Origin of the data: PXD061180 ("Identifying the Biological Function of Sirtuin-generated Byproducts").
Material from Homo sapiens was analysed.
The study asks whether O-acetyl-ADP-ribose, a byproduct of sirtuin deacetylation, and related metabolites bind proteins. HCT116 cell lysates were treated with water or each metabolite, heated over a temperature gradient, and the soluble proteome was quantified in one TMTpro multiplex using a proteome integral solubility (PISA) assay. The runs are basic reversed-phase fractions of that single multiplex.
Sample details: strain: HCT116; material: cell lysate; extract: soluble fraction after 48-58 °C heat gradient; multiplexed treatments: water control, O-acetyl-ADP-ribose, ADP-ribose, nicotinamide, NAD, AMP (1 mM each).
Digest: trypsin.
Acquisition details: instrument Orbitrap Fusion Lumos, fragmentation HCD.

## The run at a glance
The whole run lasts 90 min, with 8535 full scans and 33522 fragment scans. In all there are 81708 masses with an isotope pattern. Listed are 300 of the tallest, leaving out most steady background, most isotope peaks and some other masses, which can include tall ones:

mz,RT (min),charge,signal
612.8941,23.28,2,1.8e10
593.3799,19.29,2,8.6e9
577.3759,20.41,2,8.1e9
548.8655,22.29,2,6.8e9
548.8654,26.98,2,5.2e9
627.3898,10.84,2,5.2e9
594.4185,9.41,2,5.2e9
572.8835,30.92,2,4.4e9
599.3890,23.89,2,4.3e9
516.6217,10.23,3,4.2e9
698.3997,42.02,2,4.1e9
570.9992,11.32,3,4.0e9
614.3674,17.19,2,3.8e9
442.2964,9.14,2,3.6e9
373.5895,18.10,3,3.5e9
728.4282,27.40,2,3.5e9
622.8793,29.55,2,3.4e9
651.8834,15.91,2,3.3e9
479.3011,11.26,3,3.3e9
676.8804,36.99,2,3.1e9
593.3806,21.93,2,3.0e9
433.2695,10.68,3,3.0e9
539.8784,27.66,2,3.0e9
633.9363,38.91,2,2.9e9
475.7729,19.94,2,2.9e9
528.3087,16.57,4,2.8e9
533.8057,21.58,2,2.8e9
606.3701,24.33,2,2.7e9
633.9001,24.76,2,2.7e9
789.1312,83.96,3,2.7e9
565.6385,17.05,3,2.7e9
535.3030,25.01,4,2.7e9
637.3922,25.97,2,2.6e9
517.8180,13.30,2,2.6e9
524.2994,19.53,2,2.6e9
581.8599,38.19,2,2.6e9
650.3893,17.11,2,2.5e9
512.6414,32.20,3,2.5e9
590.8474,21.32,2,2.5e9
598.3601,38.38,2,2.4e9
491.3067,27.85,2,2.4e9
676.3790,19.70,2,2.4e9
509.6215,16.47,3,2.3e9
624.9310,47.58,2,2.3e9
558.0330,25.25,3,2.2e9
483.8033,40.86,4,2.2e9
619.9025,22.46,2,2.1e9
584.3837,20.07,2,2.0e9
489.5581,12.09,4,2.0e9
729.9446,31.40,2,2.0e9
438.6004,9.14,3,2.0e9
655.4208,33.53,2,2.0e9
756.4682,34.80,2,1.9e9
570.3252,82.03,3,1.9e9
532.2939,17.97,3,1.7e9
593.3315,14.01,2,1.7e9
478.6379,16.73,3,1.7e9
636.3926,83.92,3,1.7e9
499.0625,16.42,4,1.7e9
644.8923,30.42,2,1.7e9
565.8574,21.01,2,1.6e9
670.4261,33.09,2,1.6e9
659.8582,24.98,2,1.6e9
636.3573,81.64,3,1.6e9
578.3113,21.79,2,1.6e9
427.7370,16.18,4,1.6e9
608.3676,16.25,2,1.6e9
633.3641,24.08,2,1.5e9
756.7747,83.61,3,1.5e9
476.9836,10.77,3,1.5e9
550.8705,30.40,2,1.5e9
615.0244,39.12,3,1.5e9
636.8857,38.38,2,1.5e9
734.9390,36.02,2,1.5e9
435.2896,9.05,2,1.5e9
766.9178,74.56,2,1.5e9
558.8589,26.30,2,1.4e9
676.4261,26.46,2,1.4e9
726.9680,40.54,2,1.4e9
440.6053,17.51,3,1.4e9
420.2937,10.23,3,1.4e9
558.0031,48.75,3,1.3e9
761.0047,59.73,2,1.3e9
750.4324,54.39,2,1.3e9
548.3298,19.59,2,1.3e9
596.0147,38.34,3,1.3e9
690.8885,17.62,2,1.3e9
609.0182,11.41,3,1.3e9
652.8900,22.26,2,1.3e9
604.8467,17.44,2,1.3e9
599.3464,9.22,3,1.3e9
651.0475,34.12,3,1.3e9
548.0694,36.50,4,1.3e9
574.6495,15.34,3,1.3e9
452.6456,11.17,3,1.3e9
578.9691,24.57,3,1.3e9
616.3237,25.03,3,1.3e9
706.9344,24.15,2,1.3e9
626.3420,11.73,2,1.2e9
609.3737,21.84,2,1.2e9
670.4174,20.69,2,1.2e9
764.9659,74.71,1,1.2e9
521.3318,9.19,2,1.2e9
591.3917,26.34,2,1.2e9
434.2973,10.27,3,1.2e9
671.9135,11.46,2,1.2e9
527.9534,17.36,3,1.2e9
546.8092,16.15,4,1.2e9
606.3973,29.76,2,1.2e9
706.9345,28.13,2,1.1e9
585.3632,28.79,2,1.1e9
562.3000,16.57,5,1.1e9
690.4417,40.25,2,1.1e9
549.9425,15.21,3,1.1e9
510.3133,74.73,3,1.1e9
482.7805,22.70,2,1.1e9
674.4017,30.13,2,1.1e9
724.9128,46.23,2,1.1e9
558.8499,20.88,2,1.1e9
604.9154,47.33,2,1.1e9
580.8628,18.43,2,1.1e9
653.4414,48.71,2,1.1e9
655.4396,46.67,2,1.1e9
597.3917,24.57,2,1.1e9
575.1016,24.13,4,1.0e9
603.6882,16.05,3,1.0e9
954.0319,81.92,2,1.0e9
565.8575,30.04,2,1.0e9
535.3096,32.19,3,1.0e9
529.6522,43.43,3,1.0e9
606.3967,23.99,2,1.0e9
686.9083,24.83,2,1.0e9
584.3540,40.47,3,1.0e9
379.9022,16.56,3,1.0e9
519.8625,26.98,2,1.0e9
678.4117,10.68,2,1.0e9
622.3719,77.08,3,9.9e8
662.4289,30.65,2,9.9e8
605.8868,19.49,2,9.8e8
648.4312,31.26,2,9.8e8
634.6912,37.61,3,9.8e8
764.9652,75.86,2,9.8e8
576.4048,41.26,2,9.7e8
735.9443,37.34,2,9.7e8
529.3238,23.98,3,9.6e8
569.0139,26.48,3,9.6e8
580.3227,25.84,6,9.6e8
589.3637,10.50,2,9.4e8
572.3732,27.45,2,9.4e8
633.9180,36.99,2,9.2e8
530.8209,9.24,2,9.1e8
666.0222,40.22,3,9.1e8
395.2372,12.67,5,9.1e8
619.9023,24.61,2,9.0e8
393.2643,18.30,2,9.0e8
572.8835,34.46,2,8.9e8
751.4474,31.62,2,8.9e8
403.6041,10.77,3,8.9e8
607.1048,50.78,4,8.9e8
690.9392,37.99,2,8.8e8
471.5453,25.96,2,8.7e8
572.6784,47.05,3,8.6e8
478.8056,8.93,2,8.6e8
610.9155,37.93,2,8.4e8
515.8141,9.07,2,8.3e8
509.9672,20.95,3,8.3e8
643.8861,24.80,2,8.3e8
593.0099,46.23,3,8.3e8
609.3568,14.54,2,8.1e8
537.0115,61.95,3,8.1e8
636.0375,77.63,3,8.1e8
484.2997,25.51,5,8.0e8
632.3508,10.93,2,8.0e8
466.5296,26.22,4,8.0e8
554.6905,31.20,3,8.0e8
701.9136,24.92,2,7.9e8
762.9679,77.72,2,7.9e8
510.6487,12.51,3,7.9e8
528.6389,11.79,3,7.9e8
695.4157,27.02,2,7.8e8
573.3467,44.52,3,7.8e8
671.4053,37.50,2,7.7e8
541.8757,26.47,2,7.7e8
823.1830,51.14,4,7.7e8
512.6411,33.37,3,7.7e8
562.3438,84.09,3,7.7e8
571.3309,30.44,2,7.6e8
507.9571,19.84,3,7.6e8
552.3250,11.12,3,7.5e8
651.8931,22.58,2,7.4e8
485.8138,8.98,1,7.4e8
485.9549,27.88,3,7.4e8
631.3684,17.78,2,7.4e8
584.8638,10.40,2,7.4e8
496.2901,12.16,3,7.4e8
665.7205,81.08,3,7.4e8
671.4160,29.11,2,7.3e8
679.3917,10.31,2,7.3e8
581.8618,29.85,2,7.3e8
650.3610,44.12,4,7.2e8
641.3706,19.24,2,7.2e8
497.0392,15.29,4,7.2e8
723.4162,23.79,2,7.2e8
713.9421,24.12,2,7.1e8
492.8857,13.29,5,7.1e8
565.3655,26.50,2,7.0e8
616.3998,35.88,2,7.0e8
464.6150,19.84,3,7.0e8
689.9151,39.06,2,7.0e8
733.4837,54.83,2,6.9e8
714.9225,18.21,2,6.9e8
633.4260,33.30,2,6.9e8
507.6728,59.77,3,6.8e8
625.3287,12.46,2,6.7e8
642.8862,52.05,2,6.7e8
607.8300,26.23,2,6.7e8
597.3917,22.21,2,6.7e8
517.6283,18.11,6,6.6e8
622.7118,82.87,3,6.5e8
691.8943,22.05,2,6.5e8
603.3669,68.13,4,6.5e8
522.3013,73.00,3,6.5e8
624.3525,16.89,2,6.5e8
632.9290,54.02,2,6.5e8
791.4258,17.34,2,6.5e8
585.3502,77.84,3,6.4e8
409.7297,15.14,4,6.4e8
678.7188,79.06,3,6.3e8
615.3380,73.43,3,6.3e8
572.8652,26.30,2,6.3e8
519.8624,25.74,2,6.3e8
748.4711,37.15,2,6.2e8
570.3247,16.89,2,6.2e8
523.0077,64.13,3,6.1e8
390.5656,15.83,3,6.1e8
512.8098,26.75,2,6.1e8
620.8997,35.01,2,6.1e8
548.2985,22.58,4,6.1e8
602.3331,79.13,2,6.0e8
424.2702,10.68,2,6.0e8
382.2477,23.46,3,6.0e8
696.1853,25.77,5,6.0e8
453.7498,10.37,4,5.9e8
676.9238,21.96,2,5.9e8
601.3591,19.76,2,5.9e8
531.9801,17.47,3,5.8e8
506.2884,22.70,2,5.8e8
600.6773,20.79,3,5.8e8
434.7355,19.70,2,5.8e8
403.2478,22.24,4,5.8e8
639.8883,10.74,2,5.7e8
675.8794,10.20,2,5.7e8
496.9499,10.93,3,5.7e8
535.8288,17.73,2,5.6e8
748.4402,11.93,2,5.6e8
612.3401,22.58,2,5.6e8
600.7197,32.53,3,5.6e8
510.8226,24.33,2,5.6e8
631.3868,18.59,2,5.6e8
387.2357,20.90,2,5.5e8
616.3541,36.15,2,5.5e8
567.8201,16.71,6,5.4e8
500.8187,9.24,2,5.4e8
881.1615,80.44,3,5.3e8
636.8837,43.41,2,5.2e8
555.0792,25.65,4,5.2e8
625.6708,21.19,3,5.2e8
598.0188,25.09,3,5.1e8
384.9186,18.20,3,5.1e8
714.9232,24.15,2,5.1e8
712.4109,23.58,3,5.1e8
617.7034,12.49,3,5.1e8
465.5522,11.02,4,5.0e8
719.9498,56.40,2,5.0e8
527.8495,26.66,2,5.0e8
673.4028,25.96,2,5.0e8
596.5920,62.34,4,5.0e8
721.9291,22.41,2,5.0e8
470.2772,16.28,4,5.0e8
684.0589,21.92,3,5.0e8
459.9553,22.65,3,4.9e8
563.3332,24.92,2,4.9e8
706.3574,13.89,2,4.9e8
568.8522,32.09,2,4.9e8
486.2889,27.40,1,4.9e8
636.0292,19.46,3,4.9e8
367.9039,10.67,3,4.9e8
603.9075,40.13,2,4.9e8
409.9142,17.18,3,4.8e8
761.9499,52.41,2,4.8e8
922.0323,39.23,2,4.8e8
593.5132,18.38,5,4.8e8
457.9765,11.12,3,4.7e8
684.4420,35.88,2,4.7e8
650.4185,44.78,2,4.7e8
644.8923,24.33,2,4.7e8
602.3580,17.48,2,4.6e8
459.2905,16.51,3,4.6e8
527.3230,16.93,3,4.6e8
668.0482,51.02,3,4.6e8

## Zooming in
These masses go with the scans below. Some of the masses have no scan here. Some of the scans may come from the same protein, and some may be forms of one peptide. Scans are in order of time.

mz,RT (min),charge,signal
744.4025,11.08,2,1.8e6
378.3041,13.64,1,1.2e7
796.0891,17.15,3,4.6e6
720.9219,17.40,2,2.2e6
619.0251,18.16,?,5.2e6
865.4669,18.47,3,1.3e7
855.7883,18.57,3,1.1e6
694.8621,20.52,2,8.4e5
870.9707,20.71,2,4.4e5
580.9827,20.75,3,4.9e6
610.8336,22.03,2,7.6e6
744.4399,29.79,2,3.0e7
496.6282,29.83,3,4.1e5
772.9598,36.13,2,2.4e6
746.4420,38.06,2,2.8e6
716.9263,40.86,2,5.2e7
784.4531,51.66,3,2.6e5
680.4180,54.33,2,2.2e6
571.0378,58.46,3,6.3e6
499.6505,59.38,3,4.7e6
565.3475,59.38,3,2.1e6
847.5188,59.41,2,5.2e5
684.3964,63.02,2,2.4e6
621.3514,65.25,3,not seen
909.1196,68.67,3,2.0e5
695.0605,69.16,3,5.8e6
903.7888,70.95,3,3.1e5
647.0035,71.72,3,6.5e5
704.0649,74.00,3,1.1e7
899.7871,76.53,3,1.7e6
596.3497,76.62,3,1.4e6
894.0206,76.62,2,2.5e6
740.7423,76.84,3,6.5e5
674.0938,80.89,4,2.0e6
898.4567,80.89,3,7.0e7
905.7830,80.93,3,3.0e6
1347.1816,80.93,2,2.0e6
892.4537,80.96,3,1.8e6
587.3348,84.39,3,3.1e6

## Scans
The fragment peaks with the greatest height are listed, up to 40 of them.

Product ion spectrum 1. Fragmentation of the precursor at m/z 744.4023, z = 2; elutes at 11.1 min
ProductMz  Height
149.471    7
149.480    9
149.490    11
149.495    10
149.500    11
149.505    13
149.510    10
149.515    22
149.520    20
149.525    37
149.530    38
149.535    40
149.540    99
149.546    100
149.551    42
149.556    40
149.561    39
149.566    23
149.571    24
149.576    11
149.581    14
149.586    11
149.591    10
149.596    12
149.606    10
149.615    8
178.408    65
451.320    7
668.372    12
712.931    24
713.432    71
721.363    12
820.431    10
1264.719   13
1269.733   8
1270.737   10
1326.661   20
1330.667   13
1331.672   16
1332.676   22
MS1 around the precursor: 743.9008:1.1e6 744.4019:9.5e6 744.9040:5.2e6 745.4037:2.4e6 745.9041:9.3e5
Peptide: [TMTpro]-C[Carbamidomethyl]GQAVC[Carbamidomethyl]GK[TMTpro]
Confidence in the match: 90%
Fragment ions: 721.363 [b4], 668.372 [y3], 820.431 [b5], 451.320 [y1]

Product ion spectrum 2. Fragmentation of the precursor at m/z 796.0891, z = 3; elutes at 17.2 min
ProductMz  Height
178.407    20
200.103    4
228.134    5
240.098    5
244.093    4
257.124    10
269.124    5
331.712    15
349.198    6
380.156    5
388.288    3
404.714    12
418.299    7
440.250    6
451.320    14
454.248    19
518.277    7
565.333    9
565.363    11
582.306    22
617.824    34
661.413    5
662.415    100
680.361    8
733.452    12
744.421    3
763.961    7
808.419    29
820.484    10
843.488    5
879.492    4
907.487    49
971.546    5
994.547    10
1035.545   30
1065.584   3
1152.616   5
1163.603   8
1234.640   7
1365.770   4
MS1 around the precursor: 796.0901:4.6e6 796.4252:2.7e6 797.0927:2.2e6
Peptide: [TMTpro]-IM[Oxidation]DQVQQASASSSAPNK[TMTpro]
Confidence in the match: 99%
Fragment ions: 662.415 [y3], 907.487 [b5], 1035.545 [b6], 808.419 [b4], 331.712 [y3^2], 451.320 [y1], 733.452 [y4], 565.363 [y2], 820.484 [y5], 257.124 [internal QQ], 994.547 [y7], 565.333 [b2], 680.361 [b3], 1163.603 [b7], 1234.640 [b8], 418.299 [b1], 843.488 [b5-64], 971.546 [b6-64], 228.134 [internal QV], 1152.616 [y9], 244.093 [internal DQ], 879.492 [a5], 200.103 [internal QA], 1065.584 [y8], 744.421 [b4-64]

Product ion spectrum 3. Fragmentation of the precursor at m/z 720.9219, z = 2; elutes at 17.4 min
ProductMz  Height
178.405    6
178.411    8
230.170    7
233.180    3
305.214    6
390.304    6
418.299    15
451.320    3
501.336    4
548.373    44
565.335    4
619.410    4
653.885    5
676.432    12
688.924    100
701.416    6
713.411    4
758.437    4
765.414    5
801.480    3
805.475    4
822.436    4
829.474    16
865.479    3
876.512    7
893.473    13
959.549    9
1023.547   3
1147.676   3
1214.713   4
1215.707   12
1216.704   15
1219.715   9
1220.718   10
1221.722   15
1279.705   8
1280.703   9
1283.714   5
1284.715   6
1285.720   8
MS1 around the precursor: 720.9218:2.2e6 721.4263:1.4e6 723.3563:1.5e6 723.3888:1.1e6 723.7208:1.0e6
Peptide: [TMTpro]-LM[Oxidation]AEGAPK[TMTpro]
Confidence in the match: 99%
Fragment ions: 688.924 [prec-64^2], 548.373 [y2], 829.474 [b6-64], 418.299 [b1], 893.473 [b6], 676.432 [y4], 959.549 [y7-64], 876.512 [y6], 701.416 [b4-64], 305.214 [tag ion], 390.304 [a1], 765.414 [b4], 805.475 [y5], 565.335 [b2], 758.437 [b5-64], 501.336 [b2-64], 822.436 [b5], 619.410 [y3], 451.320 [y1], 1023.547 [y7], 865.479 [a6]

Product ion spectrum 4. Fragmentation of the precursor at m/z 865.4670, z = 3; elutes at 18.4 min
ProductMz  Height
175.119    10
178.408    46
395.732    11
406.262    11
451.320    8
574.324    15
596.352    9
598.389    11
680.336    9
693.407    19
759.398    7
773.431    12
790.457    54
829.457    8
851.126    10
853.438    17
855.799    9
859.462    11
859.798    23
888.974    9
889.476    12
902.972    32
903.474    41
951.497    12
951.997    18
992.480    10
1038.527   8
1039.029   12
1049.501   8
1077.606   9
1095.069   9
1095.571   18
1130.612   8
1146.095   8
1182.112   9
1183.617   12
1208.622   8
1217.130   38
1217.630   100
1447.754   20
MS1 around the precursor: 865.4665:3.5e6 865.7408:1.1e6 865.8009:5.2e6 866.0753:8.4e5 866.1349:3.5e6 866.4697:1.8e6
Peptide: [TMTpro]-TLSSPSNRPSGETSVPPPPAVGR
Confidence in the match: 99%
Fragment ions: 790.457 [b5], 903.474 [b15^2+i], 902.972 [b15^2], 859.798 [prec-17^3], 1447.754 [y15], 693.407 [b4], 1095.571 [y22^2+i], 951.997 [b16^2+i], 853.438 [b14^2], 574.324 [b8^2], 1039.029 [y21^2+i], 951.497 [b16^2], 773.431 [y8-17], 406.262 [b1], 395.732 [y8^2], 175.119 [y1], 1077.606 [y11], 1095.069 [y22^2], 596.352 [y6], 1130.612 [b8-17], 1038.527 [y21^2], 759.398 [b12^2]

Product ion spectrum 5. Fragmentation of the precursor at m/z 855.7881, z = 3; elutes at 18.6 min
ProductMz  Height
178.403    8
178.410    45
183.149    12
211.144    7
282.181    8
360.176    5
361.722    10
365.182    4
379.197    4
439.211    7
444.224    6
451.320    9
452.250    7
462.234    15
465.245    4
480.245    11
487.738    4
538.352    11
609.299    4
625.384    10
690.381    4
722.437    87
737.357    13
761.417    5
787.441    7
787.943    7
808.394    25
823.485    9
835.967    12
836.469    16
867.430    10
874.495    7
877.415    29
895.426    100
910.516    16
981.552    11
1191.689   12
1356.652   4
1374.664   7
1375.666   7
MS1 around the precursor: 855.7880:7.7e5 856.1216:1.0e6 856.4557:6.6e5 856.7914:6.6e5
Peptide: unassigned

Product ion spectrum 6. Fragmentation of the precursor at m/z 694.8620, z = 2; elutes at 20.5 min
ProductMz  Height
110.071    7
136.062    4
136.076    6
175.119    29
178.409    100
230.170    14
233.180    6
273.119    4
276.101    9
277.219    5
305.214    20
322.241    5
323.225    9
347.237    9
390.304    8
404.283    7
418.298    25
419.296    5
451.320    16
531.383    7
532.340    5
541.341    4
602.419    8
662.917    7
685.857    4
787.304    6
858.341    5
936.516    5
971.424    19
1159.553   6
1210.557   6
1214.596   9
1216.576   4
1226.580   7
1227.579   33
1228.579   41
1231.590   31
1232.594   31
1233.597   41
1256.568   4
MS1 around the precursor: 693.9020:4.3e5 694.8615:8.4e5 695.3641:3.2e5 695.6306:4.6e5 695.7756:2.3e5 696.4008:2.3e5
Peptide: [TMTpro]-ILASC[Carbamidomethyl]SYDR
Confidence in the match: 99%
Fragment ions: 175.119 [y1], 418.298 [b1], 305.214 [tag ion], 971.424 [y8], 1214.596 [b8], 390.304 [a1], 602.419 [b3], 531.383 [b2], 787.304 [y6], 136.076 [imm Y], 858.341 [y7], 936.516 [b6], 685.857 [prec-18^2], 273.119 [y2-17]

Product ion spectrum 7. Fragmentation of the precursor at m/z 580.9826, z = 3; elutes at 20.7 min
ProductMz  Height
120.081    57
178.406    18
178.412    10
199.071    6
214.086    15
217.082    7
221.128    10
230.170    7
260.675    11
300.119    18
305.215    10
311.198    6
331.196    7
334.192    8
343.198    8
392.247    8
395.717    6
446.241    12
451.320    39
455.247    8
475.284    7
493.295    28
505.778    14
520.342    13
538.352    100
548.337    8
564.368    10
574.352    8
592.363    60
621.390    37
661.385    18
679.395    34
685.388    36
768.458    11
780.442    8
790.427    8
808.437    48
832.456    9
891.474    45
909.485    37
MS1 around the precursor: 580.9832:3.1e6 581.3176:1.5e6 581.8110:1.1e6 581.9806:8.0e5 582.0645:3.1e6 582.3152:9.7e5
Peptide: [TMTpro]-STVSETFM[Oxidation]SK[TMTpro]
Confidence in the match: 99%
Fragment ions: 538.352 [y2], 592.363 [b3], 120.081 [imm F], 808.437 [b5], 891.474 [b6-18], 451.320 [y1], 909.485 [b6], 621.390 [y3-64], 685.388 [y3], 679.395 [b4], 493.295 [b2], 661.385 [b4-18], 520.342 [y2-18], 768.458 [y4-64], 260.675 [y2-18^2], 564.368 [a3], 305.215 [tag ion], 832.456 [y4], 790.427 [b5-18], 780.442 [a5], 343.198 [y3^2], 574.352 [b3-18], 334.192 [y3-18^2], 392.247 [b1], 217.082 [internal SE], 475.284 [b2-18], 311.198 [y3-64^2], 199.071 [internal SE-18]

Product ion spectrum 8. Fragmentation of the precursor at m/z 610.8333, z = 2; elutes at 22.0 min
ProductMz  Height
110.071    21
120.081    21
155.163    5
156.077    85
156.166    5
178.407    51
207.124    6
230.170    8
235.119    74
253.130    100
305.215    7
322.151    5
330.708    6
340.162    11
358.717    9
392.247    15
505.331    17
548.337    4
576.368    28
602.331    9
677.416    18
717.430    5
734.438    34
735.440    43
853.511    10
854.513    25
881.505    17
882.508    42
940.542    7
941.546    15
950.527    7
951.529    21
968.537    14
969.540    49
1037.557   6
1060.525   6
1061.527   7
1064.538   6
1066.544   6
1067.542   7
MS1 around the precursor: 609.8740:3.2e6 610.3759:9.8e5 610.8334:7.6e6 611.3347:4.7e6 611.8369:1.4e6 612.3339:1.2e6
Peptide: [TMTpro]-SLATGFSPH
Confidence in the match: 99%
Fragment ions: 253.130 [y2], 156.077 [y1], 235.119 [y2-18], 734.438 [b5], 576.368 [b3], 110.071 [imm H], 120.081 [imm F], 677.416 [b4], 505.331 [b2], 881.505 [b6], 392.247 [b1], 968.537 [b7], 340.162 [y3], 853.511 [a6], 940.542 [a7], 305.215 [tag ion], 950.527 [b7-18], 322.151 [y3-18]

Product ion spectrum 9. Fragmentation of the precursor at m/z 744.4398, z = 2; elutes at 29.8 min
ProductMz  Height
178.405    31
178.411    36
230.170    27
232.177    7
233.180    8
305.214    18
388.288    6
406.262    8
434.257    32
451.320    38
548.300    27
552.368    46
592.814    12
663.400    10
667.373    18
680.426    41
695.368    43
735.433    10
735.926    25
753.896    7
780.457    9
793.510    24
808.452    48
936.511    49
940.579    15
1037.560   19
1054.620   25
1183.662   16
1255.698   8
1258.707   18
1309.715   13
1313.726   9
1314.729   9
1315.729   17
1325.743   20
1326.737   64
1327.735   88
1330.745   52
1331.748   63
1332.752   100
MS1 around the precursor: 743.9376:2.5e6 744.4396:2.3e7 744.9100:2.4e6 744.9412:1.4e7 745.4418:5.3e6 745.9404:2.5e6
Peptide: [TMTpro]-ENFLQTK[TMTpro]
Confidence in the match: 99%
Fragment ions: 936.511 [b5], 808.452 [b4], 552.368 [y2], 695.368 [b3], 680.426 [y3], 451.320 [y1], 434.257 [b1], 548.300 [b2], 735.926 [prec-17^2], 1054.620 [y6], 793.510 [y4], 1037.560 [b6], 305.214 [tag ion], 667.373 [a3], 940.579 [y5], 735.433 [prec-18^2], 663.400 [y3-17], 780.457 [a4], 406.262 [a1]

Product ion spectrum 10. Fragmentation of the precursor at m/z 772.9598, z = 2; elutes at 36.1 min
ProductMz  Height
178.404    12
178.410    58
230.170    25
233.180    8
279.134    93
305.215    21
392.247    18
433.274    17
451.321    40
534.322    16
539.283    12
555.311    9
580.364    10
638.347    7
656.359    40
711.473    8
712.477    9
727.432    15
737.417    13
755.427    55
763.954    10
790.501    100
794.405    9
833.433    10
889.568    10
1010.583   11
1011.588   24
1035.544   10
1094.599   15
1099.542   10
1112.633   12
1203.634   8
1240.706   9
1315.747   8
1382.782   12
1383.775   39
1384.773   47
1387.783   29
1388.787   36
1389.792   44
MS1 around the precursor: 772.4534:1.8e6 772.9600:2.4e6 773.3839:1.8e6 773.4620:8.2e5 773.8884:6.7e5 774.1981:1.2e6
Peptide: [TMTpro]-SYTVPLEK[TMTpro]
Confidence in the match: 99%
Fragment ions: 790.501 [y4], 755.427 [b4], 656.359 [b3], 451.321 [y1], 305.215 [tag ion], 392.247 [b1], 1094.599 [b7], 727.432 [a4], 737.417 [b4-18], 763.954 [prec-18^2], 580.364 [y2], 889.568 [y5], 555.311 [b2], 638.347 [b3-18]

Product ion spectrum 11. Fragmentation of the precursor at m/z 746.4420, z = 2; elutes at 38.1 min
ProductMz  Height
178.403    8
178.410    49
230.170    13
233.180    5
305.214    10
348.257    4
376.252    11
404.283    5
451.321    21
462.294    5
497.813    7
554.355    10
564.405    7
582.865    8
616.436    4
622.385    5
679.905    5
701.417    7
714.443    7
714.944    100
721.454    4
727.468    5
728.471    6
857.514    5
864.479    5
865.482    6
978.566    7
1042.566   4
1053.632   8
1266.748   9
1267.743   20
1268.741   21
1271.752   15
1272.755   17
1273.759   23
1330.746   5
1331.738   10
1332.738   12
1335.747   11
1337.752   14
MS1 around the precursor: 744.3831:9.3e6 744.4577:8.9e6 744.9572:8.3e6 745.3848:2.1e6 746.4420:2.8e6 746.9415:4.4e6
Peptide: [TMTpro]-AM[Oxidation]LEYLK[TMTpro]
Confidence in the match: 65%
Fragment ions: 451.321 [y1], 376.252 [b1], 305.214 [tag ion], 701.417 [b4-64], 564.405 [y2], 714.443 [prec-64^2], 727.468 [y3], 864.479 [b5-64], 348.257 [a1]

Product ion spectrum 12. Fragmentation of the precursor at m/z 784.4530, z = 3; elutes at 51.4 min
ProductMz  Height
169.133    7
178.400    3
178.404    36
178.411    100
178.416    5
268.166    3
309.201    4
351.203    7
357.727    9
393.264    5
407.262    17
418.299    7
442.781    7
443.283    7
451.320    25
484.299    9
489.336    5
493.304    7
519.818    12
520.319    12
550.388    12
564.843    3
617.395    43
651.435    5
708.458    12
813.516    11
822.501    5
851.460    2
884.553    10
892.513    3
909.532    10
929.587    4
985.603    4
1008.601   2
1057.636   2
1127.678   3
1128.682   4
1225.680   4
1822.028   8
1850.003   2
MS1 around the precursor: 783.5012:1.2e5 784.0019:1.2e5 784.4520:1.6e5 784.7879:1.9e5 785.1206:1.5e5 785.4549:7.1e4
Peptide: [TMTpro]-IAQPVATAATDVSNGTVK[TMTpro]
Confidence in the match: 99%
Fragment ions: 617.395 [b3], 451.320 [y1], 550.388 [y2], 708.458 [y4], 813.516 [b5], 909.532 [y6], 884.553 [b6], 418.299 [b1], 651.435 [y3], 489.336 [b2], 822.501 [y5], 985.603 [b7], 1128.682 [b9+i], 1127.678 [b9], 892.513 [y6-17], 268.166 [internal PVA], 1008.601 [y7]

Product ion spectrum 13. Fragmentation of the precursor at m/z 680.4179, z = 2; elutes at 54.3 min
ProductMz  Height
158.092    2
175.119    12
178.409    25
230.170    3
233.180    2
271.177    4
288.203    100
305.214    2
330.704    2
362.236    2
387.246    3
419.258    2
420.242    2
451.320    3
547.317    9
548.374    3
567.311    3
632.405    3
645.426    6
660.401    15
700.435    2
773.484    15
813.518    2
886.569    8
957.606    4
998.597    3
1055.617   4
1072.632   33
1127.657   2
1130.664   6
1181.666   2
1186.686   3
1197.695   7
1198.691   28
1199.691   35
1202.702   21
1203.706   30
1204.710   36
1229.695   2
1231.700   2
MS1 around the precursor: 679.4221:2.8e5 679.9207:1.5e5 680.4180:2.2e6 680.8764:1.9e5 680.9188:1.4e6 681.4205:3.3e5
Peptide: [TMTpro]-GGQILIADLR
Confidence in the match: 99%
Fragment ions: 288.203 [y2], 1072.632 [b8], 660.401 [b4], 773.484 [b5], 175.119 [y1], 547.317 [b3], 886.569 [b6], 271.177 [y2-17], 957.606 [b7], 998.597 [y9], 632.405 [a4], 362.236 [b1], 813.518 [y7], 700.435 [y6], 305.214 [tag ion], 158.092 [y1-17], 419.258 [b2]

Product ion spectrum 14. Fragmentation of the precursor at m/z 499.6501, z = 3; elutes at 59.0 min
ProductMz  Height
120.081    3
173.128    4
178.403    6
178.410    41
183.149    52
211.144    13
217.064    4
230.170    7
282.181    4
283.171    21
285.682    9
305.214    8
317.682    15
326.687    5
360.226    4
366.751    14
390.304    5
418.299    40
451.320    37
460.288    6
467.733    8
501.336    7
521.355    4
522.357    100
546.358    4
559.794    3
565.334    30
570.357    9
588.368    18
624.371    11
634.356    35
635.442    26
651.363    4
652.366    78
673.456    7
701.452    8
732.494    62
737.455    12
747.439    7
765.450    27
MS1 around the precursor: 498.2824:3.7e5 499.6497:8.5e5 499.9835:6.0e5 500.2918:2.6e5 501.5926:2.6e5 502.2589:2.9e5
Peptide: [TMTpro]-LM[Oxidation]SLPIAK[TMTpro]
Confidence in the match: 99%
Fragment ions: 522.357 [y2], 652.366 [b3], 732.494 [y4], 183.149 [internal LP-28], 418.299 [b1], 451.320 [y1], 634.356 [b3-18], 565.334 [b2], 765.450 [b4], 635.442 [y3], 588.368 [b3-64], 366.751 [y4^2], 211.144 [internal LP], 737.455 [a4], 624.371 [a3], 701.452 [b4-64], 305.214 [tag ion], 501.336 [b2-64], 747.439 [b4-18], 390.304 [a1], 282.181 [internal PIA]

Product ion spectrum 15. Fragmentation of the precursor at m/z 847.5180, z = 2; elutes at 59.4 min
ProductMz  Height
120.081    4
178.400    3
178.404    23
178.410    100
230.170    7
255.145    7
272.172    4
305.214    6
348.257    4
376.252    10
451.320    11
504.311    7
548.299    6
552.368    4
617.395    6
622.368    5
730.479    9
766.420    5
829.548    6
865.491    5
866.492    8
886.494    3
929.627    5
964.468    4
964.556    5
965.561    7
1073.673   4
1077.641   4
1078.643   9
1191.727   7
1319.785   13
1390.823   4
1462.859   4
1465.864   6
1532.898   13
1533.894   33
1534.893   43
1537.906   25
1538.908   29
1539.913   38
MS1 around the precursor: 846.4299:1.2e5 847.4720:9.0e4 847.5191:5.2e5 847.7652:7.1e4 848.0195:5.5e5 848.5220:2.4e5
Peptide: [TMTpro]-AQLLVVGSPGPVPR
Confidence in the match: 99%
Fragment ions: 376.252 [b1], 730.479 [b4], 504.311 [b2], 255.145 [y2-17], 617.395 [b3], 305.214 [tag ion], 829.548 [b5], 622.368 [y6], 766.420 [y8], 964.556 [y10], 865.491 [y9], 348.257 [a1], 1077.641 [y11], 272.172 [y2]

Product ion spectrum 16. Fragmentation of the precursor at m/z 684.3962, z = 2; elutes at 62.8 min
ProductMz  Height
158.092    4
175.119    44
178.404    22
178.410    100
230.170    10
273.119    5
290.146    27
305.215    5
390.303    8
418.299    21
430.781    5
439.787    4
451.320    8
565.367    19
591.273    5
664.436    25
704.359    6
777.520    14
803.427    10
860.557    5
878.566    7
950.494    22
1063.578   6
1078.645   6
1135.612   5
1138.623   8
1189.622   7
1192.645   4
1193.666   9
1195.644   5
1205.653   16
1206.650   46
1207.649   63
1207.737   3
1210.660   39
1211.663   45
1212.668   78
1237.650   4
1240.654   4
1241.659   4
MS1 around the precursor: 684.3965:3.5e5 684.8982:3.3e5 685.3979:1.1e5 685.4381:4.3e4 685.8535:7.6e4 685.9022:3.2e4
Peptide: [TMTpro]-LFVITAEDR
Confidence in the match: 99%
Fragment ions: 175.119 [y1], 290.146 [y2], 664.436 [b3], 950.494 [y8], 418.299 [b1], 565.367 [b2], 777.520 [b4], 803.427 [y7], 1193.666 [b8], 390.303 [a1], 878.566 [b5], 1078.645 [b7], 704.359 [y6], 305.215 [tag ion], 860.557 [b5-18], 591.273 [y5], 273.119 [y2-17], 158.092 [y1-17]

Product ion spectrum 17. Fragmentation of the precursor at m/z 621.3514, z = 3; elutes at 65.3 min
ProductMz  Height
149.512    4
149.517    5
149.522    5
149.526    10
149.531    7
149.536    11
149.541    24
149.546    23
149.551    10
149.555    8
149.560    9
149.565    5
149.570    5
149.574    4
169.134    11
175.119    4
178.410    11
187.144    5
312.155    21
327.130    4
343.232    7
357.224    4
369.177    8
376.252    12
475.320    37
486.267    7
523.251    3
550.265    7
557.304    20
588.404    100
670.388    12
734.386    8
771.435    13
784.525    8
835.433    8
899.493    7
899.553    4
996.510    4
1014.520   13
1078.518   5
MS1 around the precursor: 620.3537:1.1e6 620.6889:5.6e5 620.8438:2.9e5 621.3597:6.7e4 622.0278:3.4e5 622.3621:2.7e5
Peptide: [TMTpro]-AVLPVDGATLAEVM[Oxidation]R
Confidence in the match: 99%
Fragment ions: 588.404 [b3], 475.320 [b2], 312.155 [internal PVD], 557.304 [y5-64], 1014.520 [y10-64], 771.435 [y7-64], 670.388 [y6-64], 376.252 [b1], 369.177 [internal PVDG], 835.433 [y7], 784.525 [b5], 734.386 [y6], 486.267 [y4-64], 550.265 [y4], 899.493 [y9-64], 1078.518 [y10], 175.119 [y1], 899.553 [b6], 357.224 [y3-64]

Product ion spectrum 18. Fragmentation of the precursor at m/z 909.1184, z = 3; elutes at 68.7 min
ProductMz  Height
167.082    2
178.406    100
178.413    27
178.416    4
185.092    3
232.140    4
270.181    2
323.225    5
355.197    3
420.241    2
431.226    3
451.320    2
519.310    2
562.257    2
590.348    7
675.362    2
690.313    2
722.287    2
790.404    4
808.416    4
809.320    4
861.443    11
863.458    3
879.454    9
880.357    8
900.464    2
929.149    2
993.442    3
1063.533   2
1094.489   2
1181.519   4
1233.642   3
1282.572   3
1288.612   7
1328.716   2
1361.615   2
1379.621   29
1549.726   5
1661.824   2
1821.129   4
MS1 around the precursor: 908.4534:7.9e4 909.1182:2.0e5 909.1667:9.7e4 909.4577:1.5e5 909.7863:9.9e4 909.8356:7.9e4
Peptide: [TMTpro]-DVAW[Dioxidation]APSIGLPTSTIASC[Carbamidomethyl]SQDGR
Confidence in the match: 90%
Fragment ions: 1379.621 [y13], 861.443 [b5-18], 879.454 [b5], 880.357 [y8], 590.348 [b3], 1549.726 [y15], 808.416 [b4], 790.404 [b4-18], 232.140 [y2], 1181.519 [y11], 809.320 [y7], 1282.572 [y12], 355.197 [internal PSIG], 1233.642 [b9], 993.442 [y9], 420.241 [b1], 722.287 [y6], 1361.615 [y13-18], 1094.489 [y10], 562.257 [y5], 1063.533 [b7], 1328.716 [b10-18], 690.313 [y13^2], 519.310 [b2]

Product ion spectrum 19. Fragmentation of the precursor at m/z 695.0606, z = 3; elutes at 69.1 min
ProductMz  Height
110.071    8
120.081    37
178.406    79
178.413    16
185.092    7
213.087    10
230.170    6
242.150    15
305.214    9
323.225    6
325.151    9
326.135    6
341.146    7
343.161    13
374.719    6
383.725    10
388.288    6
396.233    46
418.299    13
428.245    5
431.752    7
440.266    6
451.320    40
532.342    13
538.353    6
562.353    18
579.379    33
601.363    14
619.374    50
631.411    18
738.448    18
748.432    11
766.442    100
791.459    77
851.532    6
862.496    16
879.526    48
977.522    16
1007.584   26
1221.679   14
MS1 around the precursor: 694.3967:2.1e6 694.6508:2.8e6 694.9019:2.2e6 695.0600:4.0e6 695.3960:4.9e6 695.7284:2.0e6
Peptide: [TMTpro]-LNSFIQVDAPDQK[TMTpro]
Confidence in the match: 99%
Fragment ions: 766.442 [b4], 791.459 [y4], 619.374 [b3], 879.526 [b5], 396.233 [y4^2], 451.320 [y1], 120.081 [imm F], 579.379 [y2], 1007.584 [b6], 562.353 [y2-17], 738.448 [a4], 977.522 [y6], 862.496 [y5], 242.150 [internal IQ], 601.363 [b3-18], 1221.679 [b8], 532.342 [b2], 418.299 [b1], 343.161 [internal QVD], 748.432 [b4-18], 213.087 [internal PD], 305.214 [tag ion], 341.146 [internal PDQ], 185.092 [internal PD-28], 431.752 [y5^2], 851.532 [a5]

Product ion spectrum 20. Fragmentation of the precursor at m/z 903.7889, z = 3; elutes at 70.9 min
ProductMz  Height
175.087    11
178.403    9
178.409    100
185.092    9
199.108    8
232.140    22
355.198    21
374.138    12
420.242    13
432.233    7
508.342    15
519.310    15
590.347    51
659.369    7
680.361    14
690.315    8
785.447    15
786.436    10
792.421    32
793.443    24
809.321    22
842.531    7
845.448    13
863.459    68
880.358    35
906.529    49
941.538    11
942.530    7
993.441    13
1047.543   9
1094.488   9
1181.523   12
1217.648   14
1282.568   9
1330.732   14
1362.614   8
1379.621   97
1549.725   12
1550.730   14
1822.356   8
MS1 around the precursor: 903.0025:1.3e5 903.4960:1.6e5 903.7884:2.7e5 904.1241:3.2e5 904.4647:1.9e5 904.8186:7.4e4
Compared with scan 18, this peptide measures about 15.99 Da lighter. Shared peaks include that scan's y8, y9, y10, y11, y12, y13, y13^2 and y15. Shifted by that mass: scan 18's b4 to 792.421, b5 to 863.459, b7 to 1047.543, b9 to 1217.648.
Peptide: [TMTpro]-DVAW[Oxidation]APSIGLPTSTIASC[Carbamidomethyl]SQDGR
Confidence in the match: 90%
Fragment ions: 1379.621 [y13], 863.459 [b5], 590.347 [b3], 880.358 [y8], 792.421 [b4], 809.321 [y7], 232.140 [y2], 355.198 [internal PSIG], 519.310 [b2], 1550.730 [y15+i], 1330.732 [b10], 1217.648 [b9], 993.441 [y9], 845.448 [b5-18], 420.242 [b1], 1549.725 [y15], 1181.523 [y11], 1047.543 [b7], 1282.568 [y12], 185.092 [internal PS], 1094.488 [y10], 199.108 [internal PT], 690.315 [y13^2]

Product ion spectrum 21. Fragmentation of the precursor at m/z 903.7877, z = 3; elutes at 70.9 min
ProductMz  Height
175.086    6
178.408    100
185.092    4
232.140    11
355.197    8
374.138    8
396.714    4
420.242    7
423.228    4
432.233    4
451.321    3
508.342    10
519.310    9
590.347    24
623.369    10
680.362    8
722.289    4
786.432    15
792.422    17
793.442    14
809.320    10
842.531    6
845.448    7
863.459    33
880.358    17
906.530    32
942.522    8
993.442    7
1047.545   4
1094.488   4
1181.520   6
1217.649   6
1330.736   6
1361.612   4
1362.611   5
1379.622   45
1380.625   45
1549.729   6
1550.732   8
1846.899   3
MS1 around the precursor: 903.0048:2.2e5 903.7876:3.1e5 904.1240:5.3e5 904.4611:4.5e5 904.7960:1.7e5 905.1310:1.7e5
Same precursor as scan 20 and at about the same time. Recurring here: that scan's y2, y7, y8, y9, y10, y11, y13 and y15.
Peptide: [TMTpro]-DVAW[Oxidation]APSIGLPTSTIASC[Carbamidomethyl]SQDGR
Confidence in the match: 90%
Fragment ions: 1380.625 [y13+i], 1379.622 [y13], 863.459 [b5], 590.347 [b3], 880.358 [y8], 792.422 [b4], 232.140 [y2], 809.320 [y7], 519.310 [b2], 355.197 [internal PSIG], 1550.732 [y15+i], 420.242 [b1], 845.448 [b5-18], 993.442 [y9], 1330.736 [b10], 1549.729 [y15], 1217.649 [b9], 1181.520 [y11], 1362.611 [y13-18+i], 1047.545 [b7], 185.092 [internal PS], 1361.612 [y13-18], 1094.488 [y10], 722.289 [y6], 1846.899 [y18]

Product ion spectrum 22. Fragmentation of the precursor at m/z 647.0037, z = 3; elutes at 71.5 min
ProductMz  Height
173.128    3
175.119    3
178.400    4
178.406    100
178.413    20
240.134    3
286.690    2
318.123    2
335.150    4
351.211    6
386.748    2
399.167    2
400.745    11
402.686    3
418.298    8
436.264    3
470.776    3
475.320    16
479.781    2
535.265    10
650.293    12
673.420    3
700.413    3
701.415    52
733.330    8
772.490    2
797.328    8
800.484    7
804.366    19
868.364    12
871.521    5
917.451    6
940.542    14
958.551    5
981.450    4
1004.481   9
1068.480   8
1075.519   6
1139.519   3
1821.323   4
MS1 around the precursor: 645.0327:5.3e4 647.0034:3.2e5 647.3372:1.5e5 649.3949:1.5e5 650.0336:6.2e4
Peptide: [TMTpro]-LGPEVASLAM[Oxidation]DSLC[Carbamidomethyl]R
Confidence in the match: 99%
Fragment ions: 701.415 [b4], 804.366 [y7-64], 475.320 [b2], 940.542 [b7-18], 650.293 [y5], 868.364 [y7], 535.265 [y4], 1004.481 [y9-64], 1068.480 [y9], 733.330 [y6-64], 797.328 [y6], 418.298 [b1], 800.484 [b5], 1075.519 [y10-64], 917.451 [y8-64], 871.521 [b6], 958.551 [b7], 335.150 [y2], 981.450 [y8], 673.420 [a4], 1139.519 [y10], 175.119 [y1], 318.123 [y2-17], 772.490 [a5], 399.167 [y6^2]

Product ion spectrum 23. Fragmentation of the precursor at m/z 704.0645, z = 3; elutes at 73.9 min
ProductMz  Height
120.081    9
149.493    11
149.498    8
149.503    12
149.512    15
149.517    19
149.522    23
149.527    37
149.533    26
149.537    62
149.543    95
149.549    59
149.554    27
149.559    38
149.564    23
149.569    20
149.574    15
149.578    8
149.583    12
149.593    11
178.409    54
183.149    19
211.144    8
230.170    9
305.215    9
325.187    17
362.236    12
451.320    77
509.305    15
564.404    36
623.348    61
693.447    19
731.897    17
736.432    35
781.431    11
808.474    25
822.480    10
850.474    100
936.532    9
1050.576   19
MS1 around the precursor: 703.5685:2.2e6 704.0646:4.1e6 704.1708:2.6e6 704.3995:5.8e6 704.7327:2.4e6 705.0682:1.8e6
Peptide: [TMTpro]-GFNLNPLNQDELK[TMTpro]
Confidence in the match: 99%
Fragment ions: 850.474 [b5], 451.320 [y1], 623.348 [b3], 564.404 [y2], 736.432 [b4], 808.474 [y4], 693.447 [y3], 1050.576 [y6], 325.187 [internal LNP], 509.305 [b2], 362.236 [b1], 822.480 [a5], 305.215 [tag ion], 936.532 [y5], 120.081 [imm F]

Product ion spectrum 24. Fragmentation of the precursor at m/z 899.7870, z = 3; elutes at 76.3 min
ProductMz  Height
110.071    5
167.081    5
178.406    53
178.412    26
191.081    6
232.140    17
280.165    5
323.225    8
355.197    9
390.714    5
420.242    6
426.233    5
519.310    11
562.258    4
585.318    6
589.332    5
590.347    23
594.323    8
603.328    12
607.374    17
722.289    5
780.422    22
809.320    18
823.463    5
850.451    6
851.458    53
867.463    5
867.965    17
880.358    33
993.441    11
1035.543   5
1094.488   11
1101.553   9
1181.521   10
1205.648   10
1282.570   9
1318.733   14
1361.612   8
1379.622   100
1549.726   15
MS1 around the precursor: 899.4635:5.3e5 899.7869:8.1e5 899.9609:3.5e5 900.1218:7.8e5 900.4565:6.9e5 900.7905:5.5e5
Relative to scan 21, the neutral mass is about 12.00 Da lighter. Recurring here: that scan's y6, y7, y8, y9, y10, y11, y13 and y15. Moved by the same mass: that scan's b4 to 780.422, b5 to 851.458, b7 to 1035.543, b9 to 1205.648, b10 to 1318.733.
Peptide: [TMTpro]-DVAW[Trp->Kynurenin]APSIGLPTSTIASC[Carbamidomethyl]SQDGR
Confidence in the match: 90%
Fragment ions: 1379.622 [y13], 851.458 [b5], 880.358 [y8], 590.347 [b3], 780.422 [b4], 809.320 [y7], 232.140 [y2], 1549.726 [y15], 1318.733 [b10], 1094.488 [y10], 519.310 [b2], 993.441 [y9], 1205.648 [b9], 1181.521 [y11], 355.197 [internal PSIG], 1282.570 [y12], 1361.612 [y13-18], 420.242 [b1], 722.289 [y6], 1035.543 [b7], 823.463 [a5], 562.258 [y5]

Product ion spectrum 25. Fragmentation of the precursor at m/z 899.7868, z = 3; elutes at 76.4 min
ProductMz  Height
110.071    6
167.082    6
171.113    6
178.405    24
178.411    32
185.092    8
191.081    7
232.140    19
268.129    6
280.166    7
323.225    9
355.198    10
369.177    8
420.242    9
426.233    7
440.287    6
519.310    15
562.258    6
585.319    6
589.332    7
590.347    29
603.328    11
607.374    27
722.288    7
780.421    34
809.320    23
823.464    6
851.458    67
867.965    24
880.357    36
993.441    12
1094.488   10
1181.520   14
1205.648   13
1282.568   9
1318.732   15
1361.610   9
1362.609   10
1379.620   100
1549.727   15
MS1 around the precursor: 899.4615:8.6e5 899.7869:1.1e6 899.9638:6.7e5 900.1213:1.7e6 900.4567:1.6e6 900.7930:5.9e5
Same precursor as scan 24 and at about the same time. Shared peaks include scan 24's y7, y8, y9, y10, y11, y12, y13 and y15.
Peptide: [TMTpro]-DVAW[Trp->Kynurenin]APSIGLPTSTIASC[Carbamidomethyl]SQDGR
Confidence in the match: 90%
Fragment ions: 1379.620 [y13], 851.458 [b5], 880.357 [y8], 780.421 [b4], 590.347 [b3], 809.320 [y7], 232.140 [y2], 1318.732 [b10], 1549.727 [y15], 519.310 [b2], 1181.520 [y11], 1205.648 [b9], 993.441 [y9], 1362.609 [y13-18+i], 355.198 [internal PSIG], 1094.488 [y10], 1282.568 [y12], 420.242 [b1], 1361.610 [y13-18], 185.092 [internal PS], 722.288 [y6], 171.113 [internal VA], 167.082 [internal PS-18], 562.258 [y5], 823.464 [a5]

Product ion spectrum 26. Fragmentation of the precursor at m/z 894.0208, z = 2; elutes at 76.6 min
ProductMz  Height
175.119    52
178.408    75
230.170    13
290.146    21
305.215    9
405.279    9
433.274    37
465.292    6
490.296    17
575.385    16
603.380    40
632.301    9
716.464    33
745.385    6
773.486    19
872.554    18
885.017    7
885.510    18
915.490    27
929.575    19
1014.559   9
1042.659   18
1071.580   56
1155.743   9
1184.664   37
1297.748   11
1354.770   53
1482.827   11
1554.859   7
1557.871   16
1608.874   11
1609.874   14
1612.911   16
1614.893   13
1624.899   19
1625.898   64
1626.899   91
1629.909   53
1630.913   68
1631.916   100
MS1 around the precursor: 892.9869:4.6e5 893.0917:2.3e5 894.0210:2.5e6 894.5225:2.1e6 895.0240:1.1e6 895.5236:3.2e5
Peptide: [TMTpro]-QGLIGVGLINVEDR
Confidence in the match: 99%
Fragment ions: 1071.580 [y10], 1354.770 [y13], 175.119 [y1], 603.380 [b3], 433.274 [b1], 1184.664 [y11], 716.464 [b4], 915.490 [y8], 290.146 [y2], 929.575 [b7], 773.486 [b5], 872.554 [b6], 885.510 [prec-17^2], 1042.659 [b8], 490.296 [b2], 575.385 [a3], 1612.911 [b13], 1297.748 [y12], 305.215 [tag ion], 1155.743 [b9], 1014.559 [y9], 405.279 [a1], 632.301 [y5], 885.017 [prec-18^2], 745.385 [y6]

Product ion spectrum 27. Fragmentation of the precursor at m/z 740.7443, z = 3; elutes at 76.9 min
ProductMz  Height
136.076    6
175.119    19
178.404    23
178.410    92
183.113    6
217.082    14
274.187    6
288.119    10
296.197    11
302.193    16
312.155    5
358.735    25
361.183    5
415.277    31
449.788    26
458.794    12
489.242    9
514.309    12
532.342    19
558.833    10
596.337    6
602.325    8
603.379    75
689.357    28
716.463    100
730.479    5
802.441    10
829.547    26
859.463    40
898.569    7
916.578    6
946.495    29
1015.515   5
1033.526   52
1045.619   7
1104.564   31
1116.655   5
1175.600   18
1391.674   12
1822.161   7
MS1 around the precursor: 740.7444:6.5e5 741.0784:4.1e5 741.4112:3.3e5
Peptide: [TMTpro]-NIAIISEAASSGISLQADR
Confidence in the match: 99%
Fragment ions: 716.463 [b4], 603.379 [b3], 1033.526 [y10], 859.463 [y8], 1104.564 [y11], 946.495 [y9], 689.357 [y6], 829.547 [b5], 532.342 [b2], 175.119 [y1], 1175.600 [y12], 217.082 [internal SE], 1391.674 [y14], 288.119 [internal SEA], 802.441 [y7], 489.242 [y4], 602.325 [y5], 898.569 [b6-18], 1045.619 [b7], 916.578 [b6], 361.183 [y3], 1116.655 [b8], 1015.515 [y10-18]

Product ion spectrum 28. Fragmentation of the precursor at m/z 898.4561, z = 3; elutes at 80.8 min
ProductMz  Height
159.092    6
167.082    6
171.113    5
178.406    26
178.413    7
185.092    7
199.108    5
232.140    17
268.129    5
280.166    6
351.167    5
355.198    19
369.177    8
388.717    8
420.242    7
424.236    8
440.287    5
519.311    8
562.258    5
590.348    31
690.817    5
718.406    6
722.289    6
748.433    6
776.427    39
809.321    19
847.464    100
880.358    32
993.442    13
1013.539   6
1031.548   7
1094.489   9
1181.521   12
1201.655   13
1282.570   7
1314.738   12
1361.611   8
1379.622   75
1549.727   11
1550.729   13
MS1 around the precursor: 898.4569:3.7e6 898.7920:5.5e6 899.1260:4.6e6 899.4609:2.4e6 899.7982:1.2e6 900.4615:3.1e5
Relative to scan 25, this peptide measures about 3.99 Da lighter. Shared peaks include scan 25's y7, y8, y9, y10, y11, y12, y13 and y15. Moved by the same mass: that scan's b4 to 776.427, b5 to 847.464, b9 to 1201.655, b10 to 1314.738.
Peptide: [TMTpro]-DVAWAPSIGLPTSTIASC[Carbamidomethyl]SQDGR
Confidence in the match: 99%
Fragment ions: 847.464 [b5], 1379.622 [y13], 776.427 [b4], 880.358 [y8], 590.348 [b3], 355.198 [internal PSIG], 809.321 [y7], 232.140 [y2], 1201.655 [b9], 1550.729 [y15+i], 993.442 [y9], 1314.738 [b10], 1181.521 [y11], 1549.727 [y15], 1094.489 [y10], 519.311 [b2], 1361.611 [y13-18], 420.242 [b1], 1031.548 [b7], 1282.570 [y12], 185.092 [internal PS], 722.289 [y6], 159.092 [imm W], 1013.539 [b7-18], 748.433 [a4], 167.082 [internal PS-18], 171.113 [internal VA], 562.258 [y5], 199.108 [internal PT]

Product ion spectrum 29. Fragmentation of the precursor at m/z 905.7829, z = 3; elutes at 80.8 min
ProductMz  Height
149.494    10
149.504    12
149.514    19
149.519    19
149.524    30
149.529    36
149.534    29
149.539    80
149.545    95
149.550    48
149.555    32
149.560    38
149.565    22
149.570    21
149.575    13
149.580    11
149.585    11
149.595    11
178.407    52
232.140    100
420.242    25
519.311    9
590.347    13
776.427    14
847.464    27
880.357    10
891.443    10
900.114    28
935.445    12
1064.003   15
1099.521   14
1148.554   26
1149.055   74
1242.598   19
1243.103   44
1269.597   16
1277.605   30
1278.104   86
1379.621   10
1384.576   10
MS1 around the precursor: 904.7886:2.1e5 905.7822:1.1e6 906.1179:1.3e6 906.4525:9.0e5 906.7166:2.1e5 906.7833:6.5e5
Peptide: no confident match

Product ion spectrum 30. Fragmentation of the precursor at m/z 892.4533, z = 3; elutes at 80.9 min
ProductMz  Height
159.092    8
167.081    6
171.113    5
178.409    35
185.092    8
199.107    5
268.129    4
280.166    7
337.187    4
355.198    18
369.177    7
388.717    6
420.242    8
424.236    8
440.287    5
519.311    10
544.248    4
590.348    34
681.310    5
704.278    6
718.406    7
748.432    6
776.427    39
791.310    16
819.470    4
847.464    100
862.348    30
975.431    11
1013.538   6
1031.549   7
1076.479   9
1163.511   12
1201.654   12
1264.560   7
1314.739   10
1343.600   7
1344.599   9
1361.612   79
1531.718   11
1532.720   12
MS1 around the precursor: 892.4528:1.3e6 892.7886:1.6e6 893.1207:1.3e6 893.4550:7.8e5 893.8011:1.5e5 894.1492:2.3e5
Against scan 28, this peptide measures about 18.01 Da lighter. Recurring here: scan 28's b1, b2, b3, b4, b5, b7, b9 and b10. Moved by the same mass: scan 28's y5 to 544.248, y6 to 704.278, y7 to 791.310, y8 to 862.348, y9 to 975.431.
Peptide: [TMTpro]-DVAWAPSIGLPTSTIASC[Carbamidomethyl]SQD[Dehydrated]GR
Confidence in the match: 55%
Alternative assignments: [TMTpro]-DVAWAPSIGLPTSTIASC[Carbamidomethyl]S[Dehydrated]QDGR, 30%
Fragment ions, assuming the first: 847.464 [b5], 1361.612 [y13], 776.427 [b4], 590.348 [b3], 862.348 [y8], 355.198 [internal PSIG], 791.310 [y7], 1532.720 [y15+i], 1201.654 [b9], 1163.511 [y11], 975.431 [y9], 1531.718 [y15], 519.311 [b2], 1314.739 [b10], 1076.479 [y10], 1344.599 [y13-18+i], 185.092 [internal PS], 420.242 [b1], 159.092 [imm W], 1264.560 [y12], 1031.549 [b7], 1343.600 [y13-18], 748.432 [a4], 1013.538 [b7-18], 167.081 [internal PS-18], 704.278 [y6], 171.113 [internal VA], 199.107 [internal PT], 681.310 [y13^2], 544.248 [y5], 819.470 [a5]

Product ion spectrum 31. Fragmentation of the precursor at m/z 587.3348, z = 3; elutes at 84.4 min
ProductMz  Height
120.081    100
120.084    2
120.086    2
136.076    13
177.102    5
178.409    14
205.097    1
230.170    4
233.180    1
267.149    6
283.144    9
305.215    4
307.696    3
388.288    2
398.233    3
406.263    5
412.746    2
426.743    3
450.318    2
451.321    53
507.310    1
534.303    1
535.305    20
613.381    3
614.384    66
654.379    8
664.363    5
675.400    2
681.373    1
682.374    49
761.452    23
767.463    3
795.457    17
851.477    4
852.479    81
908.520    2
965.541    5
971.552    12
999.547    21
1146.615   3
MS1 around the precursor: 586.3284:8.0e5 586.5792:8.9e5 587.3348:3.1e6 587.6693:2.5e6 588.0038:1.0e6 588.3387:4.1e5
Peptide: [TMTpro]-TEFLGFFYK[TMTpro]
Confidence in the match: 99%
Fragment ions: 120.081 [imm F], 852.479 [b5], 614.384 [y2], 451.321 [y1], 682.374 [b3], 761.452 [y3], 999.547 [b6], 535.305 [b2], 795.457 [b4], 136.076 [imm Y], 971.552 [a6], 654.379 [a3], 177.102 [internal GF-28], 965.541 [y5], 664.363 [b3-18], 406.263 [b1], 305.215 [tag ion], 767.463 [a4], 307.696 [y2^2], 1146.615 [b7], 908.520 [y4], 507.310 [a2], 205.097 [internal GF]

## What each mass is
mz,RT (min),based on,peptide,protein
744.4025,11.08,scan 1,[TMTpro]-C[Carbamidomethyl]GQAVC[Carbamidomethyl]GK[TMTpro],WDFY1
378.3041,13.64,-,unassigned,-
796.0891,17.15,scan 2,[TMTpro]-IM[Oxidation]DQVQQASASSSAPNK[TMTpro],APC
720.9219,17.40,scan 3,[TMTpro]-LM[Oxidation]AEGAPK[TMTpro],L1CAM
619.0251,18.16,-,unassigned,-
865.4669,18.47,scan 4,[TMTpro]-TLSSPSNRPSGETSVPPPPAVGR,ATXN2L
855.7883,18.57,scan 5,unassigned,-
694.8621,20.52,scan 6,[TMTpro]-ILASC[Carbamidomethyl]SYDR,SEC13
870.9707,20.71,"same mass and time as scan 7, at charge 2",[TMTpro]-STVSETFM[Oxidation]SK[TMTpro],SRGAP2 (or a close relative)
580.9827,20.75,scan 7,[TMTpro]-STVSETFM[Oxidation]SK[TMTpro],SRGAP2 (or a close relative)
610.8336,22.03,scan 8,[TMTpro]-SLATGFSPH,WDFY1
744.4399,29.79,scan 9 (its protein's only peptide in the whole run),[TMTpro]-ENFLQTK[TMTpro],MRPL1 (rests on one peptide)
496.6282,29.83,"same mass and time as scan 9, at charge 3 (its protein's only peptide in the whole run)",[TMTpro]-ENFLQTK[TMTpro],MRPL1 (rests on one peptide)
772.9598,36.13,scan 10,[TMTpro]-SYTVPLEK[TMTpro],ATXN2L
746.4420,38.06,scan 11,[TMTpro]-AM[Oxidation]LEYLK[TMTpro] (uncertain),"EZR, if the peptide is right"
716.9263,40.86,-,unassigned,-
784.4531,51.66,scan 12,[TMTpro]-IAQPVATAATDVSNGTVK[TMTpro],SBNO1
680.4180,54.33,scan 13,[TMTpro]-GGQILIADLR,SEC13
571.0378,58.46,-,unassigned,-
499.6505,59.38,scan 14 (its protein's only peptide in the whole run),[TMTpro]-LM[Oxidation]SLPIAK[TMTpro],C6orf89 (rests on one peptide)
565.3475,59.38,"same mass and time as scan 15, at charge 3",[TMTpro]-AQLLVVGSPGPVPR,L1CAM
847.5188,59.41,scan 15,[TMTpro]-AQLLVVGSPGPVPR,L1CAM
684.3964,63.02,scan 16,[TMTpro]-LFVITAEDR,CLUH
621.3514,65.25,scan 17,[TMTpro]-AVLPVDGATLAEVM[Oxidation]R,CLUH
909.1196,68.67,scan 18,[TMTpro]-DVAW[Dioxidation]APSIGLPTSTIASC[Carbamidomethyl]SQDGR,SEC13
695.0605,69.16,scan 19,[TMTpro]-LNSFIQVDAPDQK[TMTpro],APC
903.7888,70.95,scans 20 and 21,[TMTpro]-DVAW[Oxidation]APSIGLPTSTIASC[Carbamidomethyl]SQDGR,SEC13
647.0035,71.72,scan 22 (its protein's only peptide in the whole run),[TMTpro]-LGPEVASLAM[Oxidation]DSLC[Carbamidomethyl]R,PPOX (rests on one peptide)
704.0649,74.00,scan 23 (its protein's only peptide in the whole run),[TMTpro]-GFNLNPLNQDELK[TMTpro],PDRG1 (rests on one peptide)
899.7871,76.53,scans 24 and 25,[TMTpro]-DVAW[Trp->Kynurenin]APSIGLPTSTIASC[Carbamidomethyl]SQDGR,SEC13
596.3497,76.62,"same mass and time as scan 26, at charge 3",[TMTpro]-QGLIGVGLINVEDR,SBNO1
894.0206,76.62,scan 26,[TMTpro]-QGLIGVGLINVEDR,SBNO1
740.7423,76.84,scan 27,[TMTpro]-NIAIISEAASSGISLQADR,SBNO1
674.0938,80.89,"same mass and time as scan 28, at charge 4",[TMTpro]-DVAWAPSIGLPTSTIASC[Carbamidomethyl]SQDGR,SEC13
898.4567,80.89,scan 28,[TMTpro]-DVAWAPSIGLPTSTIASC[Carbamidomethyl]SQDGR,SEC13
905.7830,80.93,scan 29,unassigned,-
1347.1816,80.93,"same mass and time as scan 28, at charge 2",[TMTpro]-DVAWAPSIGLPTSTIASC[Carbamidomethyl]SQDGR,SEC13
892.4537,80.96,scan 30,[TMTpro]-DVAWAPSIGLPTSTIASC[Carbamidomethyl]SQD[Dehydrated]GR (site uncertain),SEC13
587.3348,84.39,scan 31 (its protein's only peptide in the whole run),[TMTpro]-TEFLGFFYK[TMTpro],PPP4R3A (rests on one peptide)

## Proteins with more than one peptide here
- Scans 1 and 8: 2 peptides of WD repeat and FYVE domain-containing protein 1 (WDFY1, Q8IWB7). These scans cover residues 317-324 and 402-410 of its 410 residues.
- Scans 2 and 19: 2 peptides of Adenomatous polyposis coli protein (APC, P25054). These scans cover residues 1746-1762 and 2722-2734 of its 2843 residues.
- Scans 3 and 15: 2 peptides of Neural cell adhesion molecule L1 (L1CAM, P32004). These scans cover residues 130-137 and 604-617 of its 1257 residues.
- Scans 4 and 10: 2 peptides of Ataxin-2-like protein (ATXN2L, Q8WWM7). These scans cover residues 276-283 and 421-443 of its 1075 residues.
- Scans 6, 13, 18, 20, 21, 24, 25, 28 and 30: 3 peptides of Protein SEC13 homolog (SEC13, P55735). These scans cover residues 45-54, 73-81 and 217-239 of its 322 residues.
- Scans 12, 26 and 27: 3 peptides of Protein strawberry notch homolog 1 (SBNO1, A3KN83). These scans cover residues 175-192, 934-952 and 1077-1090 of its 1393 residues.
- Scans 16 and 17: 2 peptides of Clustered mitochondria protein homolog (CLUH, O75153). These scans cover residues 239-247 and 766-780 of its 1309 residues.